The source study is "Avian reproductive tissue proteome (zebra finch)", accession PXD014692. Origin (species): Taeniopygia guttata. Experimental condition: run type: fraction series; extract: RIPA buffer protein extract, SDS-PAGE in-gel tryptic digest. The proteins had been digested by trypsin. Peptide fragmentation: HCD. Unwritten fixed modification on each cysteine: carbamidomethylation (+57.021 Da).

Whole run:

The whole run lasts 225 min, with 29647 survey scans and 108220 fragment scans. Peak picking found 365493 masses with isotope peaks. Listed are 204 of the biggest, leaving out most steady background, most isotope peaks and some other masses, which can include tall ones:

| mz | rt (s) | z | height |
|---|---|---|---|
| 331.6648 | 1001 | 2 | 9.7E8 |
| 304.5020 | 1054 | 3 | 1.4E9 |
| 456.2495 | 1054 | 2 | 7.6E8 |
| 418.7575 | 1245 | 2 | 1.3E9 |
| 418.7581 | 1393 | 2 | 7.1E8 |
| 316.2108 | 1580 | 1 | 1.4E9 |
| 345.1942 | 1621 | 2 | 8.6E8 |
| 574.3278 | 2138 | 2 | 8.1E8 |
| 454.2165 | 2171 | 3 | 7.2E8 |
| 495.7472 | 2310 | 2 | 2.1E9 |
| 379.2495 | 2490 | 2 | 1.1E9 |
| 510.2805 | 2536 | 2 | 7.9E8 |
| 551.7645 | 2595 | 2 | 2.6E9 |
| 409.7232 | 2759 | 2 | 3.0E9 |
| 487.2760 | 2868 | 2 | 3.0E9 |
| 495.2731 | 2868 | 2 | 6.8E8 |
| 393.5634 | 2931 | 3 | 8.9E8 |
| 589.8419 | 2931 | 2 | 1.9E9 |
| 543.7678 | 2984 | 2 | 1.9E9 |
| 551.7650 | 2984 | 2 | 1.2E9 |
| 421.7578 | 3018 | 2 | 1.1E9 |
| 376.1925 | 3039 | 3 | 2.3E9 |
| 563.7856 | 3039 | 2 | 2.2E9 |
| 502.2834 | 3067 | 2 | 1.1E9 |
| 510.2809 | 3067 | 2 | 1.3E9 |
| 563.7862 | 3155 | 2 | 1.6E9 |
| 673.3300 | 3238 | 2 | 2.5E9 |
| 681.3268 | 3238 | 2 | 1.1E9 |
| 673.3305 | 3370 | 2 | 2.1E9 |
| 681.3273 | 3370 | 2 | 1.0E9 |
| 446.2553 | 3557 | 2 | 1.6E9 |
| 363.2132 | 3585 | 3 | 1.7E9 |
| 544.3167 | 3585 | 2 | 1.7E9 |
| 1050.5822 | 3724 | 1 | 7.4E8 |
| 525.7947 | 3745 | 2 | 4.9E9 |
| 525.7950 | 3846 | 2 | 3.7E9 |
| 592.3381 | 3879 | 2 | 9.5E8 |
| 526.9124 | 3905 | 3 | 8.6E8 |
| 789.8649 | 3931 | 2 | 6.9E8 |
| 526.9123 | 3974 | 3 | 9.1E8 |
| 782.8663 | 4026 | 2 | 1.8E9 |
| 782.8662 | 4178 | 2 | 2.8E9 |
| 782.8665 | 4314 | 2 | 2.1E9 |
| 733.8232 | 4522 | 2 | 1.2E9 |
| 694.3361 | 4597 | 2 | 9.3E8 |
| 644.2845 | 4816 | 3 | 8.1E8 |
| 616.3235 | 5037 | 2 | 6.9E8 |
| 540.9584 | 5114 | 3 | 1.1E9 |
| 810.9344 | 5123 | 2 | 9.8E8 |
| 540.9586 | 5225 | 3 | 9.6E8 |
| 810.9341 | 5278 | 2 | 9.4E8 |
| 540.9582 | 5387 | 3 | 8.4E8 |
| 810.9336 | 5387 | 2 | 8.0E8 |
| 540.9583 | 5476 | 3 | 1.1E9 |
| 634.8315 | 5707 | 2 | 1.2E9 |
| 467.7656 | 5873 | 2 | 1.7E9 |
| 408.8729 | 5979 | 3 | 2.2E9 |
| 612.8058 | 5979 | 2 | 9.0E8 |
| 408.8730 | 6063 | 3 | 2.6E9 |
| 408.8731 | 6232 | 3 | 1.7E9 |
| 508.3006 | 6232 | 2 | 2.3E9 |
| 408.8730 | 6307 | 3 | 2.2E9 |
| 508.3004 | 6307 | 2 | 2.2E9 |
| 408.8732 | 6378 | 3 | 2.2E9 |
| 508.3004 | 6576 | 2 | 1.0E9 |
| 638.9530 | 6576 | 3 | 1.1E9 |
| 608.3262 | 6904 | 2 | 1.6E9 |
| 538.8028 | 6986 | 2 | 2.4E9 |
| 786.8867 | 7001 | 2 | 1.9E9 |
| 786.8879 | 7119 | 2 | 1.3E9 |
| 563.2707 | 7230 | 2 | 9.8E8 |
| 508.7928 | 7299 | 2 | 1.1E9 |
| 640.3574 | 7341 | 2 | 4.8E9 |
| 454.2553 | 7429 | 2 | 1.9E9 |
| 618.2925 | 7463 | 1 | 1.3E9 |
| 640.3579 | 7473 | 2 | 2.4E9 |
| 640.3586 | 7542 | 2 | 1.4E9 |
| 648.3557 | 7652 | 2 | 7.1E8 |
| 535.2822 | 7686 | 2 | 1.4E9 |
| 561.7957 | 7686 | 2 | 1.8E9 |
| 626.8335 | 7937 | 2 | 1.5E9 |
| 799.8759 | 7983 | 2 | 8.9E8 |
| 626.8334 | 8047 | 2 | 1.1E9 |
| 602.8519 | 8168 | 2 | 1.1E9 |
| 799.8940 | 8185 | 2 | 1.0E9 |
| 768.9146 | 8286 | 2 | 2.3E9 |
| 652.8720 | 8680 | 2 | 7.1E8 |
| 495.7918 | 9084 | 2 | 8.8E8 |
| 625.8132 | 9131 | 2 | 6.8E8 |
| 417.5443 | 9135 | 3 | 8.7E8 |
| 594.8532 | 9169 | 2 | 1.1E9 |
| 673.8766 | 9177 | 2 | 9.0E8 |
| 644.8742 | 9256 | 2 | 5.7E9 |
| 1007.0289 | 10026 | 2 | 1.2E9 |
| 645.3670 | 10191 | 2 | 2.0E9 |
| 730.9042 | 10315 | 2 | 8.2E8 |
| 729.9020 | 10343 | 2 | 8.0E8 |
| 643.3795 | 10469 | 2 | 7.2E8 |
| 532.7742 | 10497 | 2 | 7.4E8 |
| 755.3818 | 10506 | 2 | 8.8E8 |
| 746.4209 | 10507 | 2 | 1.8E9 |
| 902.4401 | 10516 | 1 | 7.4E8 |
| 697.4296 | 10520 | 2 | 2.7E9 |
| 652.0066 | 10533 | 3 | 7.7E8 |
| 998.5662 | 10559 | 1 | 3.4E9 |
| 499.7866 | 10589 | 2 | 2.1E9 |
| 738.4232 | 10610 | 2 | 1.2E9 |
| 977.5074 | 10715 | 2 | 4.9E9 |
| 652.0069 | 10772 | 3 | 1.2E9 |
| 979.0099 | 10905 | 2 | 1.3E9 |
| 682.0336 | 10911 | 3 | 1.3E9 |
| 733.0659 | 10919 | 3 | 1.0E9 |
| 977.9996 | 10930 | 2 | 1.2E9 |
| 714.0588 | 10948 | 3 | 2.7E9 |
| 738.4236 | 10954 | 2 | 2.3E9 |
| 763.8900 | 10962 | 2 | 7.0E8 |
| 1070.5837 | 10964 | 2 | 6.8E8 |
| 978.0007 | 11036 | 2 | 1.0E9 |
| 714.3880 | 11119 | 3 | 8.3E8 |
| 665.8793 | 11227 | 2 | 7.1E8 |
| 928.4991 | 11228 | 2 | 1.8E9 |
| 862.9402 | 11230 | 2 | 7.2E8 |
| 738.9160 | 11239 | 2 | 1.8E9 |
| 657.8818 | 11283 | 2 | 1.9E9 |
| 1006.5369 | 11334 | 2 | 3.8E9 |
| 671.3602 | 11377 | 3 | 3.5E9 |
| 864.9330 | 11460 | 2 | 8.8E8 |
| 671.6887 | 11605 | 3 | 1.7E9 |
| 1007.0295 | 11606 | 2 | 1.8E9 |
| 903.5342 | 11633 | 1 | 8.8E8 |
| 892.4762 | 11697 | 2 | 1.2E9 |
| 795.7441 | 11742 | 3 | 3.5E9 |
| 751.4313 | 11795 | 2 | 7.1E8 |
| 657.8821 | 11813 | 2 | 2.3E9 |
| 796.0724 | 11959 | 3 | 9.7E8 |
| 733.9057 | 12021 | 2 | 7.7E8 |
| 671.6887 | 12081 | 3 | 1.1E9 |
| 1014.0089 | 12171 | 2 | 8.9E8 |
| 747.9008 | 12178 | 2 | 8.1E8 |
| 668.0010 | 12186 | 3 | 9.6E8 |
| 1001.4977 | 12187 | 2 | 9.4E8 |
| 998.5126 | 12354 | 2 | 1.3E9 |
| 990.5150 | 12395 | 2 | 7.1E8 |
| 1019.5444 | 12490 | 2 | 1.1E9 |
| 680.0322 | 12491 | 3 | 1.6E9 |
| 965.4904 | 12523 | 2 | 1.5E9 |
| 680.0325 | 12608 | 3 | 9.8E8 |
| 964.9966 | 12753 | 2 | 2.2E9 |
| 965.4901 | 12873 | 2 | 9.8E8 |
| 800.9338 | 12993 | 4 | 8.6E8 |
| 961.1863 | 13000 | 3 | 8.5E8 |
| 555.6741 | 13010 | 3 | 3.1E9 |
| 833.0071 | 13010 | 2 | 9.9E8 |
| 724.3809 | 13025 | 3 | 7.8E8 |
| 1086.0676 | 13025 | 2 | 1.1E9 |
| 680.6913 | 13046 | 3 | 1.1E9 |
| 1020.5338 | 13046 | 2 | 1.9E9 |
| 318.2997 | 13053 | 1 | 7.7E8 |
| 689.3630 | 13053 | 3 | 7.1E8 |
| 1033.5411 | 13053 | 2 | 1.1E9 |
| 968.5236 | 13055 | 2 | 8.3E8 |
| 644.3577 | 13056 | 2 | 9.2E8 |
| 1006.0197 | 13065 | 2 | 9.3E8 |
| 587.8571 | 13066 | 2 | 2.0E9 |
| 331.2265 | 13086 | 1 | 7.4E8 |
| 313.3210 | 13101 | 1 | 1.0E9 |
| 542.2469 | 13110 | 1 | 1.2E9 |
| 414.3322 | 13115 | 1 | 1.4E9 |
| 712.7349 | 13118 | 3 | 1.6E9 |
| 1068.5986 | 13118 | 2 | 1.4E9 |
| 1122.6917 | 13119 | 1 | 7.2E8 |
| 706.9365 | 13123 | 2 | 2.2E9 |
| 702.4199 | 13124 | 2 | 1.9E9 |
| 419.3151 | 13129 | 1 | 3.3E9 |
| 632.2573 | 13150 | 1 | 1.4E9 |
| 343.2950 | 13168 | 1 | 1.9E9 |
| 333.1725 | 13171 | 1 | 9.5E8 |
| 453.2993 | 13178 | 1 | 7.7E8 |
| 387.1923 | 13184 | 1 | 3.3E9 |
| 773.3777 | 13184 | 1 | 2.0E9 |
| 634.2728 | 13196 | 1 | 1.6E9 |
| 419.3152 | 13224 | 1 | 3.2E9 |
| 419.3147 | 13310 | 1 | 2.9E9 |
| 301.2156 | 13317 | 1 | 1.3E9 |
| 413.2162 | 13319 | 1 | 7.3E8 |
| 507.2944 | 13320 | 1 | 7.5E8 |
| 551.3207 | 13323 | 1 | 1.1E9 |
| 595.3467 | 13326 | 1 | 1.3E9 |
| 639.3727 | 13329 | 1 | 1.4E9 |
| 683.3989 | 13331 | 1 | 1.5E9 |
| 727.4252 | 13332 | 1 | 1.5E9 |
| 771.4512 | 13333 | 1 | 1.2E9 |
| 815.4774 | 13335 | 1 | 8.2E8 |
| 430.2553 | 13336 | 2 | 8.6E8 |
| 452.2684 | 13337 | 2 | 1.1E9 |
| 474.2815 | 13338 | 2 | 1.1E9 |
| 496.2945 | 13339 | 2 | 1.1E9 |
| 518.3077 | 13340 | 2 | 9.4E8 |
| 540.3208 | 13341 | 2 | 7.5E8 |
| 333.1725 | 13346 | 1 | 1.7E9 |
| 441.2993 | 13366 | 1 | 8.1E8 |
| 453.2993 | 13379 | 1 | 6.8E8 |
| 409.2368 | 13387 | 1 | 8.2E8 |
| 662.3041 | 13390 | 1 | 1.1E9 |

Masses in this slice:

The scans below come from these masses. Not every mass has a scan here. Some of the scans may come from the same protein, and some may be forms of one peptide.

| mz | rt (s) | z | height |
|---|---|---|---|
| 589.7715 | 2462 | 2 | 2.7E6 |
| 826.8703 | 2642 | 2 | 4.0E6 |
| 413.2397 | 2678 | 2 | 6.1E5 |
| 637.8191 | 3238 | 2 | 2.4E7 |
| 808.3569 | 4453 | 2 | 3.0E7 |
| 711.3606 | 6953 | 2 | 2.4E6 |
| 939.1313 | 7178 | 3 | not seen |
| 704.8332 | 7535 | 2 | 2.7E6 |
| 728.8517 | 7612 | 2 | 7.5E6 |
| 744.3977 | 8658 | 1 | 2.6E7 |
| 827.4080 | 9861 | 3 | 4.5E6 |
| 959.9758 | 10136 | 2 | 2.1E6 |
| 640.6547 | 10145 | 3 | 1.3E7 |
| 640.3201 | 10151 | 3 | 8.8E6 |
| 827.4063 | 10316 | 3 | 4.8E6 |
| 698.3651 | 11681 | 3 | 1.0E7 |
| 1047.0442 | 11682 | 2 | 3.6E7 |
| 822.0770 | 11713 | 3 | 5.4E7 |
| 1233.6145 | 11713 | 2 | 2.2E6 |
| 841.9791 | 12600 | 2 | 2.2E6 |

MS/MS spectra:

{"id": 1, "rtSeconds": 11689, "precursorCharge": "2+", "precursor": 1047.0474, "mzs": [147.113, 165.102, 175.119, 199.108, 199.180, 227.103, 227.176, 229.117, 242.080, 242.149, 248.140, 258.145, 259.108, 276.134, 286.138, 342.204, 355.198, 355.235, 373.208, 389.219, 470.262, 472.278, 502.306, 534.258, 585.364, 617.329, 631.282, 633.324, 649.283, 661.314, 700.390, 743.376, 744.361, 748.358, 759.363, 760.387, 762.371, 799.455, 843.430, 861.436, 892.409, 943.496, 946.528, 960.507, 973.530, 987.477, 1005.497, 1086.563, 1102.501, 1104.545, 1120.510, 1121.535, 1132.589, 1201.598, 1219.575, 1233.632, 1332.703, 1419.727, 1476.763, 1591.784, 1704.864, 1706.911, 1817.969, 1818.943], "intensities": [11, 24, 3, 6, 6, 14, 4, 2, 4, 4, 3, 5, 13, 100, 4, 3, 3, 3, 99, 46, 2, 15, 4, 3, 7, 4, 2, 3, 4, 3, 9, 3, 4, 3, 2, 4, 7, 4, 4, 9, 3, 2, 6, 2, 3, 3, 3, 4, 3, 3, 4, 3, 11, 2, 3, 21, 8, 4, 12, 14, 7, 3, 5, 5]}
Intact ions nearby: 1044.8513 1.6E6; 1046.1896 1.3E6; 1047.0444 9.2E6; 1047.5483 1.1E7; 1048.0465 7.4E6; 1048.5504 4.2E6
Peak labels: {"y1 +K": 147.11, "y3 +PE": 373.21, "y4 +V": 472.28, "y5 +L": 585.36, "y6 +D": 700.39, "y7 +V": 799.46, "y8 +F": 946.53, "y10 +GE": 1132.59, "y11 +T": 1233.63, "y12 +V": 1332.70, "y13 +S": 1419.73, "y14 +G": 1476.76, "y15 +D": 1591.78, "y16 +L": 1704.86, "y17 +L": 1817.97, "b2 +FQ": 276.13, "b3 +L": 389.22, "b4 +L": 502.31, "b5 +D": 617.33, "y2-18": 258.15, "y3-18": 355.20, "b2-17": 259.11, "b7-18": 743.38, "b7-17": 744.36, "b8-17": 843.43, "b9-18": 943.50, "a2": 248.14, "PE-28 internal": 199.11, "LL-28 internal": 199.18, "PE internal": 227.10, "LL internal": 227.18, "LD internal": 229.12, "QL internal": 242.15, "LDG internal": 286.14, "LLD internal": 342.20, "QLL internal": 355.24, "QLLD internal": 470.26}
Assignment: FQLLDGSVTGEFVDLVPEK
Reliability: high, 99%
Protein: Activator of 90 kDa heat shock protein ATPase homolog 1 (AHSA1, B5FYT0)

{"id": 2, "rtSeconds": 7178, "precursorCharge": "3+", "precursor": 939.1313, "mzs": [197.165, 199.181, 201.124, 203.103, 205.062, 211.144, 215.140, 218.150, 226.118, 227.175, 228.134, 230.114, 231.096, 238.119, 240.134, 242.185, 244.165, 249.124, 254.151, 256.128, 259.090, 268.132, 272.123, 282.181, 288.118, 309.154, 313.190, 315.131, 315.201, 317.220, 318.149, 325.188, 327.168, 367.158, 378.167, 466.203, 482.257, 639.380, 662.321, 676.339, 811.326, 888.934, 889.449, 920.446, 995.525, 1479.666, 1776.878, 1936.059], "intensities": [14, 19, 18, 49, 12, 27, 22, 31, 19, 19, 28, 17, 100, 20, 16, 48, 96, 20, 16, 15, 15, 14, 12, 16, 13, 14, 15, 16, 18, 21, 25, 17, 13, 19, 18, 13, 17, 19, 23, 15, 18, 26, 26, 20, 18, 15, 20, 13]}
Peak labels: {"y2 +PK": 244.17, "y3 +A": 315.20, "y6 +PQV": 639.38, "y17": 1776.88, "y17(2+)": 888.93, "b2 +TE": 231.10, "b3 +F": 378.17, "b7": 811.33, "a2": 203.10, "VN[Deamidated]G internal": 272.12, "GM[Oxidation]I internal": 318.15, "PQV internal": 325.19}
Assignment: TEFTQGM[Oxidation]ILPTVN[Deamidated]GEHTETAPQVAPK isolated at M+2
Reliability: fairly high, 85%
Protein: Activator of 90 kDa heat shock protein ATPase homolog 1 (AHSA1, B5FYT0)

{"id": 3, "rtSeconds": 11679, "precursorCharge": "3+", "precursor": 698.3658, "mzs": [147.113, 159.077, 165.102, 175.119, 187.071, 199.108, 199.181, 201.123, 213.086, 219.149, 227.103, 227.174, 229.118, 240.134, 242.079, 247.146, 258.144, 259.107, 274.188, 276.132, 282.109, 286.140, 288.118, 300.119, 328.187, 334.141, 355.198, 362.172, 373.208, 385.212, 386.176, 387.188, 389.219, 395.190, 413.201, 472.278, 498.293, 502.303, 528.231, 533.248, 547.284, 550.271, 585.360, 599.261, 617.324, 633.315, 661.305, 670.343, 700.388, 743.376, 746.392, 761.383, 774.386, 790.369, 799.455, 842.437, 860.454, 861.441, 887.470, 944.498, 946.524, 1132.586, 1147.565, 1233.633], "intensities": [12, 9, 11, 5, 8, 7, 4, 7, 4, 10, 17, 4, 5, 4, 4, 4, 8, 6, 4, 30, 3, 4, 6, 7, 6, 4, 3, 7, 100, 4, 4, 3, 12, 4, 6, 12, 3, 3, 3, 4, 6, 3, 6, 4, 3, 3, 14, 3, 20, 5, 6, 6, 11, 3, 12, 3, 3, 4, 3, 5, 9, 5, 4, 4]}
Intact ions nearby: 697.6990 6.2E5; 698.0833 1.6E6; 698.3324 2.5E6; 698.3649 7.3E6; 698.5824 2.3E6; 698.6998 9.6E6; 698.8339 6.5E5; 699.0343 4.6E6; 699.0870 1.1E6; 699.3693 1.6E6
The same neutral mass as scan 1, at another charge and at about the same time. Recurring here: scan 1's y3, y4, y5, y6, y7, y8, y10 and y11.
Peak labels: {"y1 +K": 147.11, "y3 +PE": 373.21, "y4 +V": 472.28, "y5 +L": 585.36, "y6 +D": 700.39, "y7 +V": 799.46, "y8 +F": 946.52, "y10 +GE": 1132.59, "y11 +T": 1233.63, "b2 +FQ": 276.13, "b3 +L": 389.22, "b4 +L": 502.30, "b5 +D": 617.32, "b7 +GS": 761.38, "b8 +V": 860.45, "b11 +TGE": 1147.57, "y2-18": 258.14, "y3-18": 355.20, "b2-17": 259.11, "b7-18": 743.38, "b8-18": 842.44, "TG internal": 159.08, "GE internal": 187.07, "PE-28 internal": 199.11, "LL-28 internal": 199.18, "VT internal": 201.12, "FV-28 internal": 219.15, "PE internal": 227.10, "LL internal": 227.17, "LD internal": 229.12, "FV internal": 247.15, "LDG internal": 286.14, "TGE internal": 288.12, "VDL internal": 328.19, "GEF internal": 334.14, "FVD internal": 362.17, "VTGE internal": 387.19}
Assignment: FQLLDGSVTGEFVDLVPEK
Reliability: high, 99%
Protein: Activator of 90 kDa heat shock protein ATPase homolog 1 (AHSA1, B5FYT0)

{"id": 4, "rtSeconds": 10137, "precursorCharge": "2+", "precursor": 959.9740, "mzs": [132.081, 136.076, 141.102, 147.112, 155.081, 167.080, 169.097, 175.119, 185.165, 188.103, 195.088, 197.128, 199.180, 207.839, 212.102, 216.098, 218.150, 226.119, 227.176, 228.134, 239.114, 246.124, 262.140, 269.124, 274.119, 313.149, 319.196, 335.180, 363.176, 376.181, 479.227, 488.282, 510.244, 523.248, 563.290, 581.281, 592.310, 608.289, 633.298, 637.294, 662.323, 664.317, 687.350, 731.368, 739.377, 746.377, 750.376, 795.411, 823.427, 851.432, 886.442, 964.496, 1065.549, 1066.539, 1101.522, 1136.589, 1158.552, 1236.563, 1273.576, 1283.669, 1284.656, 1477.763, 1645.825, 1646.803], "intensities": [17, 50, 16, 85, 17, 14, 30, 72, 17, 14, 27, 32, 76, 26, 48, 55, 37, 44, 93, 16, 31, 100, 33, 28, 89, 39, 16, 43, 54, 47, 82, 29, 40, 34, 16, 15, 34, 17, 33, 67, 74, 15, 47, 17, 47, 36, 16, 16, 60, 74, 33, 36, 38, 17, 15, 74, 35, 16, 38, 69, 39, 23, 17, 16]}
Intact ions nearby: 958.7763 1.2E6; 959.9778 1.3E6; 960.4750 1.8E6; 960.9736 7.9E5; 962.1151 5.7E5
Peak labels: {"y1 +K": 147.11, "y2 +D": 262.14, "y3 +N": 376.18, "y4 +F": 523.25, "y5 +N": 637.29, "y6 +L": 750.38, "y7 +T": 851.43, "y8 +I": 964.50, "y9 +T": 1065.55, "y10 +A": 1136.59, "y11 +F": 1283.67, "y13 +GH": 1477.76, "y13(2+)": 739.38, "y15 +PA": 1645.83, "y15(2+)": 823.43, "b2 +SW": 274.12, "a2": 246.12, "PAG internal": 226.12, "PAGH internal": 363.18, "PAGHF internal": 510.24, "PAGHFA internal": 581.28}
Assignment: SWPAGHFATITLNFNDK
Reliability: high, 99%
Protein: Activator of 90 kDa heat shock protein ATPase homolog 1 (AHSA1, B5FYT0)

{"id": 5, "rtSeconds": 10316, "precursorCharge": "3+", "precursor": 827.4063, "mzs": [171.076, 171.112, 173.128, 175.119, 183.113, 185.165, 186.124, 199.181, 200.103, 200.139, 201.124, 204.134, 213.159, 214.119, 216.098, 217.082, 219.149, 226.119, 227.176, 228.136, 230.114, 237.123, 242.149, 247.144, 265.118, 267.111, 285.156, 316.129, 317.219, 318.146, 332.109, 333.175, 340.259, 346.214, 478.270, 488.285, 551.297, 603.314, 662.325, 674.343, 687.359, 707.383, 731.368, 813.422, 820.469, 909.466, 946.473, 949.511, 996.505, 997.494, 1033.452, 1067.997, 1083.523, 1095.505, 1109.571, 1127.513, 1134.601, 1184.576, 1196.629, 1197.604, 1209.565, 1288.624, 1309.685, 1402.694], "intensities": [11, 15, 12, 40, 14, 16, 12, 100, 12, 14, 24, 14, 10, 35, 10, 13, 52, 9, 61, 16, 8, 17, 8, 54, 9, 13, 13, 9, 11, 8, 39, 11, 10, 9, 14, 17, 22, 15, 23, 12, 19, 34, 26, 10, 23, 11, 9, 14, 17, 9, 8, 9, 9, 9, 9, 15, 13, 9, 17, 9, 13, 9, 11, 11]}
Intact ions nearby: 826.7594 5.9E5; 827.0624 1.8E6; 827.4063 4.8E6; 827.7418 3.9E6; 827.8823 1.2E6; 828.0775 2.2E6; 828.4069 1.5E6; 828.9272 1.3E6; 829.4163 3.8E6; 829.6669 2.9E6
Peak labels: {"y3 +ADK": 333.18, "y9": 946.47, "y10 +H": 1083.52, "y11 +T": 1184.58, "y13 +AF": 1402.69, "y19(2+)": 1068.00, "b2 +VF": 247.14, "b3 +V": 346.21, "a2": 219.15}
Assignment: VFVTQEM[Oxidation]VQAFTHAQATLEADK
Reliability: fairly high, 90%
Protein: Activator of 90 kDa heat shock protein ATPase homolog 1 (AHSA1, B5FYT0)

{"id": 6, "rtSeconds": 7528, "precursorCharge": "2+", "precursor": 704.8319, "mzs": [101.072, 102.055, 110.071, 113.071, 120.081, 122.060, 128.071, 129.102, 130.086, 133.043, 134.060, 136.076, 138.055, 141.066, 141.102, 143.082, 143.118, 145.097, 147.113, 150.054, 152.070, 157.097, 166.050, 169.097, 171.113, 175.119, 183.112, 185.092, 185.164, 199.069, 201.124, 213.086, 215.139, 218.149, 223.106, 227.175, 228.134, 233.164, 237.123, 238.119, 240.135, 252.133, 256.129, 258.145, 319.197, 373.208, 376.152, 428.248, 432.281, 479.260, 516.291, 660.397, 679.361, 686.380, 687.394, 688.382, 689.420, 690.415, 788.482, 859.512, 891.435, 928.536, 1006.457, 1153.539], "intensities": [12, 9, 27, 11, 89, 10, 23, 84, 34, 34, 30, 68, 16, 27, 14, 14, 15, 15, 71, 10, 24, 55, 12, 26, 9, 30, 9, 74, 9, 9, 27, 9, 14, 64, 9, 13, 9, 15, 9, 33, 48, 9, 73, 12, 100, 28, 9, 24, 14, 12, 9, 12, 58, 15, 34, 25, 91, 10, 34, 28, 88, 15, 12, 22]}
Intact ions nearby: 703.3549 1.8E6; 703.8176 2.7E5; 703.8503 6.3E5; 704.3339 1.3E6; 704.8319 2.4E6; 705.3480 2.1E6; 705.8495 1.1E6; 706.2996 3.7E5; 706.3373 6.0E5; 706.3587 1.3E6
Peak labels: {"y1 +R": 175.12, "y4 +PFP": 516.29, "y5 +Y": 679.36, "y7 +PD": 891.44, "y8 +D": 1006.46, "y9 +F": 1153.54, "b2 +SP": 185.09, "b3 +A": 256.13, "b3-18": 238.12, "a2": 157.10, "a3": 228.13, "PDY internal": 376.15, "imm F": 120.08, "imm Y": 136.08}
Assignment: SPAFDPDYPFPR
Reliability: high, 99%
Protein: Perilipin 1 (PLIN1, A0A674GZD5)

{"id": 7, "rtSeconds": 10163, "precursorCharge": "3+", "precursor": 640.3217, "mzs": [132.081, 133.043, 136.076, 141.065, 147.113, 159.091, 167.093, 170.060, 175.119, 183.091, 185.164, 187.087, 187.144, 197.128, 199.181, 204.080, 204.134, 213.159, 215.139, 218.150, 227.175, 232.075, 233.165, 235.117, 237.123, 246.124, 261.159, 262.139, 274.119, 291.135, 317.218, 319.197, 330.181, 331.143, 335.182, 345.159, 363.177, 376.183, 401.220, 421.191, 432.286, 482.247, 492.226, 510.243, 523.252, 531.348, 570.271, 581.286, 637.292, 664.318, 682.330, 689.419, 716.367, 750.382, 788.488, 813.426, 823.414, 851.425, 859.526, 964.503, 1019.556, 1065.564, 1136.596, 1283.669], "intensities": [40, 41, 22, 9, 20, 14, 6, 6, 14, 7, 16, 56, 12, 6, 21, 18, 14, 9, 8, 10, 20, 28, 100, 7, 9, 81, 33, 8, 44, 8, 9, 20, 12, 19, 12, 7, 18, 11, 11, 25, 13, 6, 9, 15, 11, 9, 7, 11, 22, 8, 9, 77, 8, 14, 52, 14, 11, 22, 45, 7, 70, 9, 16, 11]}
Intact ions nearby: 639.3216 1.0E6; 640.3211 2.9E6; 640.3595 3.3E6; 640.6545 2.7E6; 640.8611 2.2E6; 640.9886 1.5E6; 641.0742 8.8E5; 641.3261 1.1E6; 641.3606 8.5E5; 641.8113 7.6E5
Same neutral mass as scan 4, at another charge and at about the same time. The peaks in common include scan 4's y5, y6, y7, y8, y9, y10, y11 and y15(2+).
Peak labels: {"y1 +K": 147.11, "y2 +D": 262.14, "y3 +N": 376.18, "y4 +F": 523.25, "y5 +N": 637.29, "y6 +L": 750.38, "y7 +T": 851.43, "y8 +I": 964.50, "y9 +T": 1065.56, "y10 +A": 1136.60, "y11 +F": 1283.67, "y15(2+)": 823.41, "b2 +SW": 274.12, "a2": 246.12, "PAGH internal": 363.18, "PAGHF internal": 510.24, "PAGHFA internal": 581.29, "imm W": 159.09}
Assignment: SWPAGHFATITLNFNDK
Reliability: high, 99%
Protein: Activator of 90 kDa heat shock protein ATPase homolog 1 (AHSA1, B5FYT0)
Probably co-isolated: FLCAVGTVLTAK (2+), giving y2 218.15, b2 261.16, y3 319.20, b3 421.19, b4 492.23, y5 531.35, y7 689.42, y8 788.49, y9 859.53, y10 1019.56

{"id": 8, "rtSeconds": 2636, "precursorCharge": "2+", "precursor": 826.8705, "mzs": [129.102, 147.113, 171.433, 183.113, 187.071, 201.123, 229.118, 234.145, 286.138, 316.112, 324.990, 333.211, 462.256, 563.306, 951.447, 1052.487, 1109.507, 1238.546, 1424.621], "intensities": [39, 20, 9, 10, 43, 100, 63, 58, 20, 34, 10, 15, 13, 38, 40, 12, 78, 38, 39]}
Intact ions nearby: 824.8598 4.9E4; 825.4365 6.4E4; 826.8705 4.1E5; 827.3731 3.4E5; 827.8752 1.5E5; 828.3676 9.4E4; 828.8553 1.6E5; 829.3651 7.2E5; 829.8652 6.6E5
Peak labels: {"y1 +K": 147.11, "y2 +S": 234.15, "y3 +V": 333.21, "y4 +E": 462.26, "y5 +T": 563.31, "y8 +CEV": 951.45, "y9 +T": 1052.49, "y10 +G": 1109.51, "y11 +E": 1238.55, "y13 +GE": 1424.62, "b2 +VE": 229.12, "b3 +G": 286.14, "y1-18": 129.10, "a2": 201.12, "EG internal": 187.07, "EGE internal": 316.11}
Assignment: VEGEEGTCEVTEVSK
Reliability: high, 99%
Protein: Activator of 90 kDa heat shock protein ATPase homolog 1 (AHSA1, B5FYT0)

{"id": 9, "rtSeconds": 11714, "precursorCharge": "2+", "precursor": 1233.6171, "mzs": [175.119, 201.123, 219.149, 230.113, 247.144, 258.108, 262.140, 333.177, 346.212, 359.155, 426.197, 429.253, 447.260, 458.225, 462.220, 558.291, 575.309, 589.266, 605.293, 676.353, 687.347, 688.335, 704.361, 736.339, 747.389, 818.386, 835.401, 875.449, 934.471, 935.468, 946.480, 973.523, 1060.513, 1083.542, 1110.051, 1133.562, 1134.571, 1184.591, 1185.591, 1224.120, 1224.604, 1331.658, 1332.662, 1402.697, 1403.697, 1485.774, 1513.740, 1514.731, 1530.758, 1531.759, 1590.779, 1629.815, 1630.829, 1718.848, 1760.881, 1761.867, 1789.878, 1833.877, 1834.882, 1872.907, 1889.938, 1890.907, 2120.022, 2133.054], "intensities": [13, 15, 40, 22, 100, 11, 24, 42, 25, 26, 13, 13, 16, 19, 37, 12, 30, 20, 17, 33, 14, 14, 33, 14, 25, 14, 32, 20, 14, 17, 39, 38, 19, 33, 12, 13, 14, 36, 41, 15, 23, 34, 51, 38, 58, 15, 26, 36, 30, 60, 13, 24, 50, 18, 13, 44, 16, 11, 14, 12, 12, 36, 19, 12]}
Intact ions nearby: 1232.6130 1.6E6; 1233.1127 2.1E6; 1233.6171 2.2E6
Peak labels: {"y2 +DK": 262.14, "y3 +A": 333.18, "y4 +E": 462.22, "y6 +TL": 676.35, "y7 +A": 747.39, "y8 +Q": 875.45, "y9 +A": 946.48, "y10 +H": 1083.54, "y11 +T": 1184.59, "y12 +F": 1331.66, "y13 +A": 1402.70, "y14 +Q": 1530.76, "y15 +V": 1629.82, "b2 +VF": 247.14, "b3 +V": 346.21, "b4 +T": 447.26, "b6 +QE": 704.36, "b7 +M": 835.40, "b8 +V": 934.47, "b10 +QA": 1133.56, "b17": 1889.94, "y14-17": 1513.74, "b4-18": 429.25, "b5-17": 558.29, "b17-17": 1872.91, "a2": 219.15, "VT internal": 201.12, "TQ internal": 230.11, "QE internal": 258.11, "TQE internal": 359.16, "VTQE internal": 458.23, "b8 13C": 935.47, "b10 13C": 1134.57, "y11 13C": 1185.59, "y12 13C": 1332.66, "y13 13C": 1403.70, "y14-17 13C": 1514.73, "y14 13C": 1531.76, "y15 13C": 1630.83}
Assignment: VFVTQEMVQAFTHAQATLEADK isolated at M+2
Reliability: low, 50%
Also possible: VFVTQEMVQ[Deamidated]AFTHAQATLEADK isolated at M+1 (low, 45%)
The extra dalton could be deamidation or an isotope peak.
Protein: Activator of 90 kDa heat shock protein ATPase homolog 1 (AHSA1, B5FYT0)

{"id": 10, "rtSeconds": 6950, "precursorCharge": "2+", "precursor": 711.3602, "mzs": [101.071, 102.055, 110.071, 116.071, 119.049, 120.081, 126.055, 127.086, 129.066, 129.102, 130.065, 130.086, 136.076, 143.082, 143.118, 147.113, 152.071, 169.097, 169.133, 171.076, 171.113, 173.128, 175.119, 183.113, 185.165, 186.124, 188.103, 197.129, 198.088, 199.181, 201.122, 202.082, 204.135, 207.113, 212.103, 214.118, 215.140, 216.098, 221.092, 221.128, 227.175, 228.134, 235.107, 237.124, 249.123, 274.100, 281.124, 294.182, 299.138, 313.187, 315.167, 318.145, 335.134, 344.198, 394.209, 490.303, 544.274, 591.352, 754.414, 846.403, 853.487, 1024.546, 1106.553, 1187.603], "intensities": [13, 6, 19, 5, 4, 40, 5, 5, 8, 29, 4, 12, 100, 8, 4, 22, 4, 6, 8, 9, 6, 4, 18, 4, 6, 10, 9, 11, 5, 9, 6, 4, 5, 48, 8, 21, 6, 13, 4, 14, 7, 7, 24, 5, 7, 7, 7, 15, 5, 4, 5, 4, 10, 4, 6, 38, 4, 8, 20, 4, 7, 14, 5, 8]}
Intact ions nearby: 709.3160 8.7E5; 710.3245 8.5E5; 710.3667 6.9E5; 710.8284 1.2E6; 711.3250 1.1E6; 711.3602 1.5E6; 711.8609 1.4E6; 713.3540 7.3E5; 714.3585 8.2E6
Peak labels: {"y1 +K": 147.11, "y2 +F": 294.18, "y4 +PV": 490.30, "y5 +T": 591.35, "y6 +Y": 754.41, "y7 +V": 853.49, "y9 +GN": 1024.55, "y10 +Y": 1187.60, "b2 +AY": 235.11, "y1-18": 129.10, "y1-17": 130.09, "a2": 207.11, "PV-28 internal": 169.13, "NV-28 internal": 186.12, "PV internal": 197.13, "NV internal": 214.12, "YG internal": 221.09, "YGN internal": 335.13, "PVF internal": 344.20, "imm F": 120.08, "imm Y": 136.08}
Assignment: AYYGNVYTPVFK
Reliability: high, 99%
Protein: Perilipin 1 (PLIN1, A0A674GZD5)

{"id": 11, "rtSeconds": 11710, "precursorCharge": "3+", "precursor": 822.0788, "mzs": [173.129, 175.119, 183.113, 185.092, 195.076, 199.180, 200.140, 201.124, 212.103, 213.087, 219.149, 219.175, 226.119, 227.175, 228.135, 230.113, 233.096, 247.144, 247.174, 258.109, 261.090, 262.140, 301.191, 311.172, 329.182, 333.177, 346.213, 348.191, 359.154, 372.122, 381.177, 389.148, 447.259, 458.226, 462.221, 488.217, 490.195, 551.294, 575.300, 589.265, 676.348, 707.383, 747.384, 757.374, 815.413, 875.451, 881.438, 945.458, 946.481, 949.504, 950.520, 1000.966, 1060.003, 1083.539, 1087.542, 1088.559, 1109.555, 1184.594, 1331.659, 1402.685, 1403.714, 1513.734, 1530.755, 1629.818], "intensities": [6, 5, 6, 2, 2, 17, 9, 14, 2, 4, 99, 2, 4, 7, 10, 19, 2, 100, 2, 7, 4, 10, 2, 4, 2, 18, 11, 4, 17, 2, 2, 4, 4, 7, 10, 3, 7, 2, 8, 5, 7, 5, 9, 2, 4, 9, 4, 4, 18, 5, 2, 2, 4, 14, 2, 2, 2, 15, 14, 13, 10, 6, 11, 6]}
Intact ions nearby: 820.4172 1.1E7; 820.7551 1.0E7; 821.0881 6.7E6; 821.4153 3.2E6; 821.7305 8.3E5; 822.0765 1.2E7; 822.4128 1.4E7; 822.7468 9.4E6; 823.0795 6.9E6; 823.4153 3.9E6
Compared with scan 5, the neutral mass is about 15.98 Da lighter. The peaks in common include that scan's b2, b3, y3, y9, y10, y11 and y13. Moved by the same mass, divided by the ion's charge: scan 5's y19(2+) to 1060.00.
Peak labels: {"y2 +DK": 262.14, "y3 +A": 333.18, "y4 +E": 462.22, "y5 +L": 575.30, "y6 +T": 676.35, "y7 +A": 747.38, "y8 +Q": 875.45, "y9 +A": 946.48, "y10 +H": 1083.54, "y11 +T": 1184.59, "y12 +F": 1331.66, "y13 +A": 1402.69, "y14 +Q": 1530.76, "y15 +V": 1629.82, "y15(2+)": 815.41, "y19(2+)": 1060.00, "y20(2+) +V": 1109.56, "b2 +VF": 247.14, "b3 +V": 346.21, "b4 +T": 447.26, "b17(2+)": 945.46, "y14-17": 1513.73, "y14-17(2+)": 757.37, "y18-17(2+)": 1000.97, "a2": 219.15, "VT-28 internal": 173.13, "VT-18 internal": 183.11, "VQ-28 internal": 200.14, "VT internal": 201.12, "TQ-18 internal": 212.10, "VQ internal": 228.14, "TQ internal": 230.11, "EM-28 internal": 233.10, "QE internal": 258.11, "EM internal": 261.09, "VTQ-18 internal": 311.17, "VTQ internal": 329.18, "FVT internal": 348.19, "TQE internal": 359.15, "QEM internal": 389.15, "VTQE internal": 458.23, "QEMV internal": 488.22, "TQEM internal": 490.20}
Assignment: VFVTQEMVQAFTHAQATLEADK
Reliability: high, 99%
Protein: Activator of 90 kDa heat shock protein ATPase homolog 1 (AHSA1, B5FYT0)

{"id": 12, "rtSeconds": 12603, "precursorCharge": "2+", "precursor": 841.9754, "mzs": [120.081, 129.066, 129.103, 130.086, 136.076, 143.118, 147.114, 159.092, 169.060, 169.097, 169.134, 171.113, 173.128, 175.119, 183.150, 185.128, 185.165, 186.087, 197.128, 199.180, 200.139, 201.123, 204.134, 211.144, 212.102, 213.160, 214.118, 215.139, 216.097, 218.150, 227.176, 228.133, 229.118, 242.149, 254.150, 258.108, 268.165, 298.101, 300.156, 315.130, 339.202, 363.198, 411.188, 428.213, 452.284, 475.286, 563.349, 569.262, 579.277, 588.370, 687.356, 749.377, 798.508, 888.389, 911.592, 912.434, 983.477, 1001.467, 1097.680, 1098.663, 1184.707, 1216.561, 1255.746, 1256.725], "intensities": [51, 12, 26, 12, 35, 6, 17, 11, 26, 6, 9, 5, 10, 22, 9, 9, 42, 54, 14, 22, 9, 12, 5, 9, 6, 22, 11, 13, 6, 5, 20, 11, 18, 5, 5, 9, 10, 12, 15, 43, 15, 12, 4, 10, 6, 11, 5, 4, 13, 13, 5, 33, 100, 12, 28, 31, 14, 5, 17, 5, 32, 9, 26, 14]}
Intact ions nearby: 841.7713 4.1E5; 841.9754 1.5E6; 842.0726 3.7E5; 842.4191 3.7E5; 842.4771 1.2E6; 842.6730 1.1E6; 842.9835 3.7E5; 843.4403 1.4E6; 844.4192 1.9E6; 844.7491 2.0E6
Peak labels: {"y1 +K": 147.11, "y2 +A": 218.15, "y5 +GSL": 475.29, "y6 +L": 588.37, "y8 +PI": 798.51, "y9 +I": 911.59, "y10 +W": 1097.68, "y11 +S": 1184.71, "y12 +A": 1255.75, "b2 +GQ": 186.09, "b3 +E": 315.13, "b4 +L": 428.21, "y1-18": 129.10, "y1-17": 130.09, "y2-18": 200.14, "y2-17": 201.12, "b2-17": 169.06, "b3-17": 298.10, "b4-17": 411.19, "b6-17": 569.26, "LG-28 internal": 143.12, "LG internal": 171.11, "IP-28 internal": 183.15, "LA internal": 185.13, "IL-28 internal": 199.18, "IP internal": 211.14, "IL internal": 227.18, "QE internal": 258.11, "imm W": 159.09}
Assignment: GQELASWIPILGSLAK
Reliability: high, 99%
Protein: Perilipin 1 (PLIN1, A0A674GZD5)

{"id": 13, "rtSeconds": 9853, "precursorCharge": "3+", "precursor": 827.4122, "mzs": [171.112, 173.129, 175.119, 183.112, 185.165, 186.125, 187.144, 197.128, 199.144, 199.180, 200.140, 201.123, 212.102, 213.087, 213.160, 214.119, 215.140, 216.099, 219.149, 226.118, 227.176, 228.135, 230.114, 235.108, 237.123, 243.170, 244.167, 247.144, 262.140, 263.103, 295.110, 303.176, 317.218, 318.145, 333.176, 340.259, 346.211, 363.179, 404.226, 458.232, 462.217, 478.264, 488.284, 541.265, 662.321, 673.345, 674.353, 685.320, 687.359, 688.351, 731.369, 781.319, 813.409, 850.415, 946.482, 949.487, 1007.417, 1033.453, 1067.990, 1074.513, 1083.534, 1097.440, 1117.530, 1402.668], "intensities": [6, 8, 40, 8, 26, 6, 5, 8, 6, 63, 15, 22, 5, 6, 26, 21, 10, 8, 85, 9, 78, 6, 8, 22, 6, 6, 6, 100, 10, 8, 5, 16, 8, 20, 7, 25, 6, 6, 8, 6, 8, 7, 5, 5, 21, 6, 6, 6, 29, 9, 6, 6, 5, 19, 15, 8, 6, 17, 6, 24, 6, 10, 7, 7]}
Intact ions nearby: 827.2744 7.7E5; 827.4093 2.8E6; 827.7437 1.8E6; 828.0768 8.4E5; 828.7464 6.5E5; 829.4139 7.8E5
The same precursor as scan 5, but 8 min earlier. Recurring here: scan 5's b2, b3, y3, y9, y10, y13 and y19(2+).
Peak labels: {"y2 +DK": 262.14, "y3 +A": 333.18, "y4 +E": 462.22, "y9": 946.48, "y10 +H": 1083.53, "y13 +AFT": 1402.67, "y19(2+)": 1067.99, "y20(2+) +V": 1117.53, "b2 +VF": 247.14, "b3 +V": 346.21, "b19(2+)": 1074.51, "a2": 219.15}
Assignment: VFVTQEM[Oxidation]VQAFTHAQATLEADK
Reliability: fairly high, 90%
Protein: Activator of 90 kDa heat shock protein ATPase homolog 1 (AHSA1, B5FYT0)

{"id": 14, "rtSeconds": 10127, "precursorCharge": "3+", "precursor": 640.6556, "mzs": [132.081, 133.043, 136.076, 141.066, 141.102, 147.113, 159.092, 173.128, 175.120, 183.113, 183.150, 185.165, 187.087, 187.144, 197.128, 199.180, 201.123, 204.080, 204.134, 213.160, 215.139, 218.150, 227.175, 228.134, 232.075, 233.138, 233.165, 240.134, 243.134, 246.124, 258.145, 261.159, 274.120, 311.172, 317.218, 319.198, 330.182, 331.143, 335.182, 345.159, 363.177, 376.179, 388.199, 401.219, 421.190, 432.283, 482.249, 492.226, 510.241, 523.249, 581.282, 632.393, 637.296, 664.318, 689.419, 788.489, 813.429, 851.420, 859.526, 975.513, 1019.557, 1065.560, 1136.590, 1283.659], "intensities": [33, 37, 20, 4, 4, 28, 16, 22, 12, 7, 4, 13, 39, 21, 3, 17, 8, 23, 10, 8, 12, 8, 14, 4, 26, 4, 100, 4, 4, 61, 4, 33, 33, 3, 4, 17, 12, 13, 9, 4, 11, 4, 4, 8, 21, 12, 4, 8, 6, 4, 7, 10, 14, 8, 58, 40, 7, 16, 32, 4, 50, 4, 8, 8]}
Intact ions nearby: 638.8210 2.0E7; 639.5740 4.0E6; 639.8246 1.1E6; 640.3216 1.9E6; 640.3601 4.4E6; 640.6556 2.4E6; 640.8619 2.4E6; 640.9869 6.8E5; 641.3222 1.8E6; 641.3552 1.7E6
Peak labels: {"y1 +K": 147.11, "y3 +ND": 376.18, "y4 +F": 523.25, "y5 +N": 637.30, "y7 +TL": 851.42, "y9 +TI": 1065.56, "y10 +A": 1136.59, "y11 +F": 1283.66, "b2 +SW": 274.12, "a2": 246.12, "imm W": 159.09}
Assignment: SWPAGHFATITLNFNDK isolated at M+1
Reliability: fairly high, 90%
Protein: Activator of 90 kDa heat shock protein ATPase homolog 1 (AHSA1, B5FYT0)

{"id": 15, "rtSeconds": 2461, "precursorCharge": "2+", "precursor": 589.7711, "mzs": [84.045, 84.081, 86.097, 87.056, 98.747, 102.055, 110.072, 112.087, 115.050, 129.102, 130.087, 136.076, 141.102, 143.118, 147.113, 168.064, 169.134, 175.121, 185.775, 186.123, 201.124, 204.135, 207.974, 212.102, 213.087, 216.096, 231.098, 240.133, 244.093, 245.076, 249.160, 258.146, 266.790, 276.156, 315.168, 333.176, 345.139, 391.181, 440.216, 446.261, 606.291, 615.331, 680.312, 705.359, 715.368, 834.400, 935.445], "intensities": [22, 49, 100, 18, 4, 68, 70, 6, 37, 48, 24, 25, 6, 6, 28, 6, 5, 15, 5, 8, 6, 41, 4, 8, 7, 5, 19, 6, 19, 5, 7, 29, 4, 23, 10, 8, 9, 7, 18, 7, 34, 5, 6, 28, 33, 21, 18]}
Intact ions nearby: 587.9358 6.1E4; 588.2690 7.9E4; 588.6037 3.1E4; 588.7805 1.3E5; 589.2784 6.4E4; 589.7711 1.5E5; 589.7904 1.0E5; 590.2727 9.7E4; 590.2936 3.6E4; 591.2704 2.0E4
Peak labels: {"y1 +K": 147.11, "y2 +G": 204.14, "y3 +E": 333.18, "y4 +L": 446.26, "y5 +C": 606.29, "y6 +V": 705.36, "y7 +E": 834.40, "y8 +T": 935.45, "b2 +GG": 115.05, "b3 +E": 244.09, "b4 +T": 345.14, "y1-18": 129.10, "y1-17": 130.09, "y2-18": 186.12, "y3-18": 315.17, "a2": 87.06, "a3": 216.10, "ET-18 internal": 213.09, "ET internal": 231.10, "imm E-18": 84.05, "imm K-17": 84.08, "imm L/I": 86.10, "imm E": 102.06}
Assignment: GGETEVCLEGK
Reliability: high, 99%
Protein: Activator of 90 kDa heat shock protein ATPase homolog 1 (AHSA1, B5FYT0)

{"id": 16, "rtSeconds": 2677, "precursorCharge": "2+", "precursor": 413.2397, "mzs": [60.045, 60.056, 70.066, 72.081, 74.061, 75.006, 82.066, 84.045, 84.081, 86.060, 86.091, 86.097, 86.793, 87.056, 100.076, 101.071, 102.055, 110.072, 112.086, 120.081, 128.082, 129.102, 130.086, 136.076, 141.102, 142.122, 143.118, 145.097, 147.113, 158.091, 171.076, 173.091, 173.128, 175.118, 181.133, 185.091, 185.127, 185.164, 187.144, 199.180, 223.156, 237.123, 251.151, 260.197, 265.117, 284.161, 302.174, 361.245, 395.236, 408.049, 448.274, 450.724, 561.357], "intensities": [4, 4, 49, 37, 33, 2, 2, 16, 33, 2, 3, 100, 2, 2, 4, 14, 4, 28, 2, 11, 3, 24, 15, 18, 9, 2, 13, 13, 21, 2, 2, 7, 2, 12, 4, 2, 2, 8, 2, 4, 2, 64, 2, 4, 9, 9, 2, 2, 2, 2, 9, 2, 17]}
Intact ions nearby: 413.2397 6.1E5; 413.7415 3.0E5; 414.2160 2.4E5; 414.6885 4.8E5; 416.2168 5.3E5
Peak labels: {"y1 +K": 147.11, "y2 +L": 260.20, "y3 +T": 361.25, "y4 +S": 448.27, "y5 +I": 561.36, "b2 +TY": 265.12, "y1-18": 129.10, "y1-17": 130.09, "a1": 74.06, "a2": 237.12, "imm S": 60.05, "imm K-17": 84.08, "imm L/I": 86.10, "imm Y": 136.08}
Assignment: TYISTLK
Reliability: high, 99%
Protein: Activator of 90 kDa heat shock protein ATPase homolog 1 (AHSA1, B5FYT0)

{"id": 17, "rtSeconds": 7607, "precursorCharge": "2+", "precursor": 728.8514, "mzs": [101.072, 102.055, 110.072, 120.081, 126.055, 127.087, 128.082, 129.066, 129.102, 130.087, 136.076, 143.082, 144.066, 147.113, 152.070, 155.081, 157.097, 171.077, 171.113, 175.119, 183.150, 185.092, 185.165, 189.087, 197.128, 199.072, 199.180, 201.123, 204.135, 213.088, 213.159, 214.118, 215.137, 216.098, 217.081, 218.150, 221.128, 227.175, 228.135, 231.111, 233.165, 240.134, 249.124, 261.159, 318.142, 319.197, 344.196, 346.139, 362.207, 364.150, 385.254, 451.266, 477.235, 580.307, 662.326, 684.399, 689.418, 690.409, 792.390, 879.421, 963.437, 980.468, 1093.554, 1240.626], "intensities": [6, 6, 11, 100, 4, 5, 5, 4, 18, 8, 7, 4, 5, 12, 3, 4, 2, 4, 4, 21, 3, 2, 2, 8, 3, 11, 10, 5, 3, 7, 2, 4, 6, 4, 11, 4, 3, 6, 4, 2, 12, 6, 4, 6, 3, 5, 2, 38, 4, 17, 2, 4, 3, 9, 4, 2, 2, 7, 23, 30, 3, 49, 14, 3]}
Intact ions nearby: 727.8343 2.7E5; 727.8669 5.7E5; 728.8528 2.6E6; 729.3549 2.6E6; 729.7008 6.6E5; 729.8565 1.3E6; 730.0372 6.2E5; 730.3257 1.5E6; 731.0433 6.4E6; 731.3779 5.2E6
Peak labels: {"y1 +R": 175.12, "y3 +LY": 451.27, "y4 +E": 580.31, "y6 +PD": 792.39, "y7 +S": 879.42, "y8 +T": 980.47, "y9 +L": 1093.55, "y10 +F": 1240.63, "b2 +DT": 217.08, "b3 +F": 364.15, "b4 +L": 477.24, "y8-17": 963.44, "y11-18(2+)": 662.33, "b2-18": 199.07, "b3-18": 346.14, "a2": 189.09, "SP-28 internal": 157.10, "SP internal": 185.09, "LT-18 internal": 197.13, "PD internal": 213.09, "LT internal": 215.14, "TF-28 internal": 221.13, "TF-18 internal": 231.11, "FL-28 internal": 233.17, "TF internal": 249.12, "FL internal": 261.16, "TFL-18 internal": 344.20, "TFL internal": 362.21, "imm E": 102.06, "imm F": 120.08, "imm Y": 136.08}
Assignment: DTFLTSPDELYR
Reliability: high, 99%
Protein: Activator of 90 kDa heat shock protein ATPase homolog 1 (AHSA1, B5FYT0)

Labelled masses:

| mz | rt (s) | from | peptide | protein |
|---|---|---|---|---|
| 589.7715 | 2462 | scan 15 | GGETEVCLEGK | AHSA1 |
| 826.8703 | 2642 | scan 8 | VEGEEGTCEVTEVSK | AHSA1 |
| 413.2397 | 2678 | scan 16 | TYISTLK | AHSA1 |
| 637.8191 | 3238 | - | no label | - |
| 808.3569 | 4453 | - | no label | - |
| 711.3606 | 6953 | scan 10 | AYYGNVYTPVFK | PLIN1 |
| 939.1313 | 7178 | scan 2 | TEFTQGM[Oxidation]ILPTVN[Deamidated]GEHTETAPQVAPK isolated at M+2 | AHSA1 |
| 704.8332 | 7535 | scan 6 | SPAFDPDYPFPR | PLIN1 |
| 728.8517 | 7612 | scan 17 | DTFLTSPDELYR | AHSA1 |
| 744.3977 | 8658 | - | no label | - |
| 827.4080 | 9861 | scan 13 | VFVTQEM[Oxidation]VQAFTHAQATLEADK | AHSA1 |
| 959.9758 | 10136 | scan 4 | SWPAGHFATITLNFNDK | AHSA1 |
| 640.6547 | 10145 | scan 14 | SWPAGHFATITLNFNDK isolated at M+1 | AHSA1 |
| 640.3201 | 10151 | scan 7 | SWPAGHFATITLNFNDK | AHSA1 |
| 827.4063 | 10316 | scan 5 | VFVTQEM[Oxidation]VQAFTHAQATLEADK | AHSA1 |
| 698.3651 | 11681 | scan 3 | FQLLDGSVTGEFVDLVPEK | AHSA1 |
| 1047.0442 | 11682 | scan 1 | FQLLDGSVTGEFVDLVPEK | AHSA1 |
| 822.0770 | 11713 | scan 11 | VFVTQEMVQAFTHAQATLEADK | AHSA1 |
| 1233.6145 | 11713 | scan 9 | VFVTQEMVQAFTHAQATLEADK isolated at M+2 (uncertain) | AHSA1 |
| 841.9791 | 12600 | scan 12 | GQELASWIPILGSLAK | PLIN1 |

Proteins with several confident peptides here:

- Scans 1, 2, 3, 4, 5, 7, 8, 9, 11, 13, 14, 15, 16 and 17: 8 peptides of Activator of 90 kDa heat shock protein ATPase homolog 1 (AHSA1, B5FYT0). These scans cover residues 49-63, 150-182, 215-248, 252-270 and 280-307 of its 340 residues.
- Scans 6, 10 and 12: 3 peptides of Perilipin 1 (PLIN1, A0A674GZD5). These scans cover residues 301-316, 513-524 and 551-562 of its 564 residues.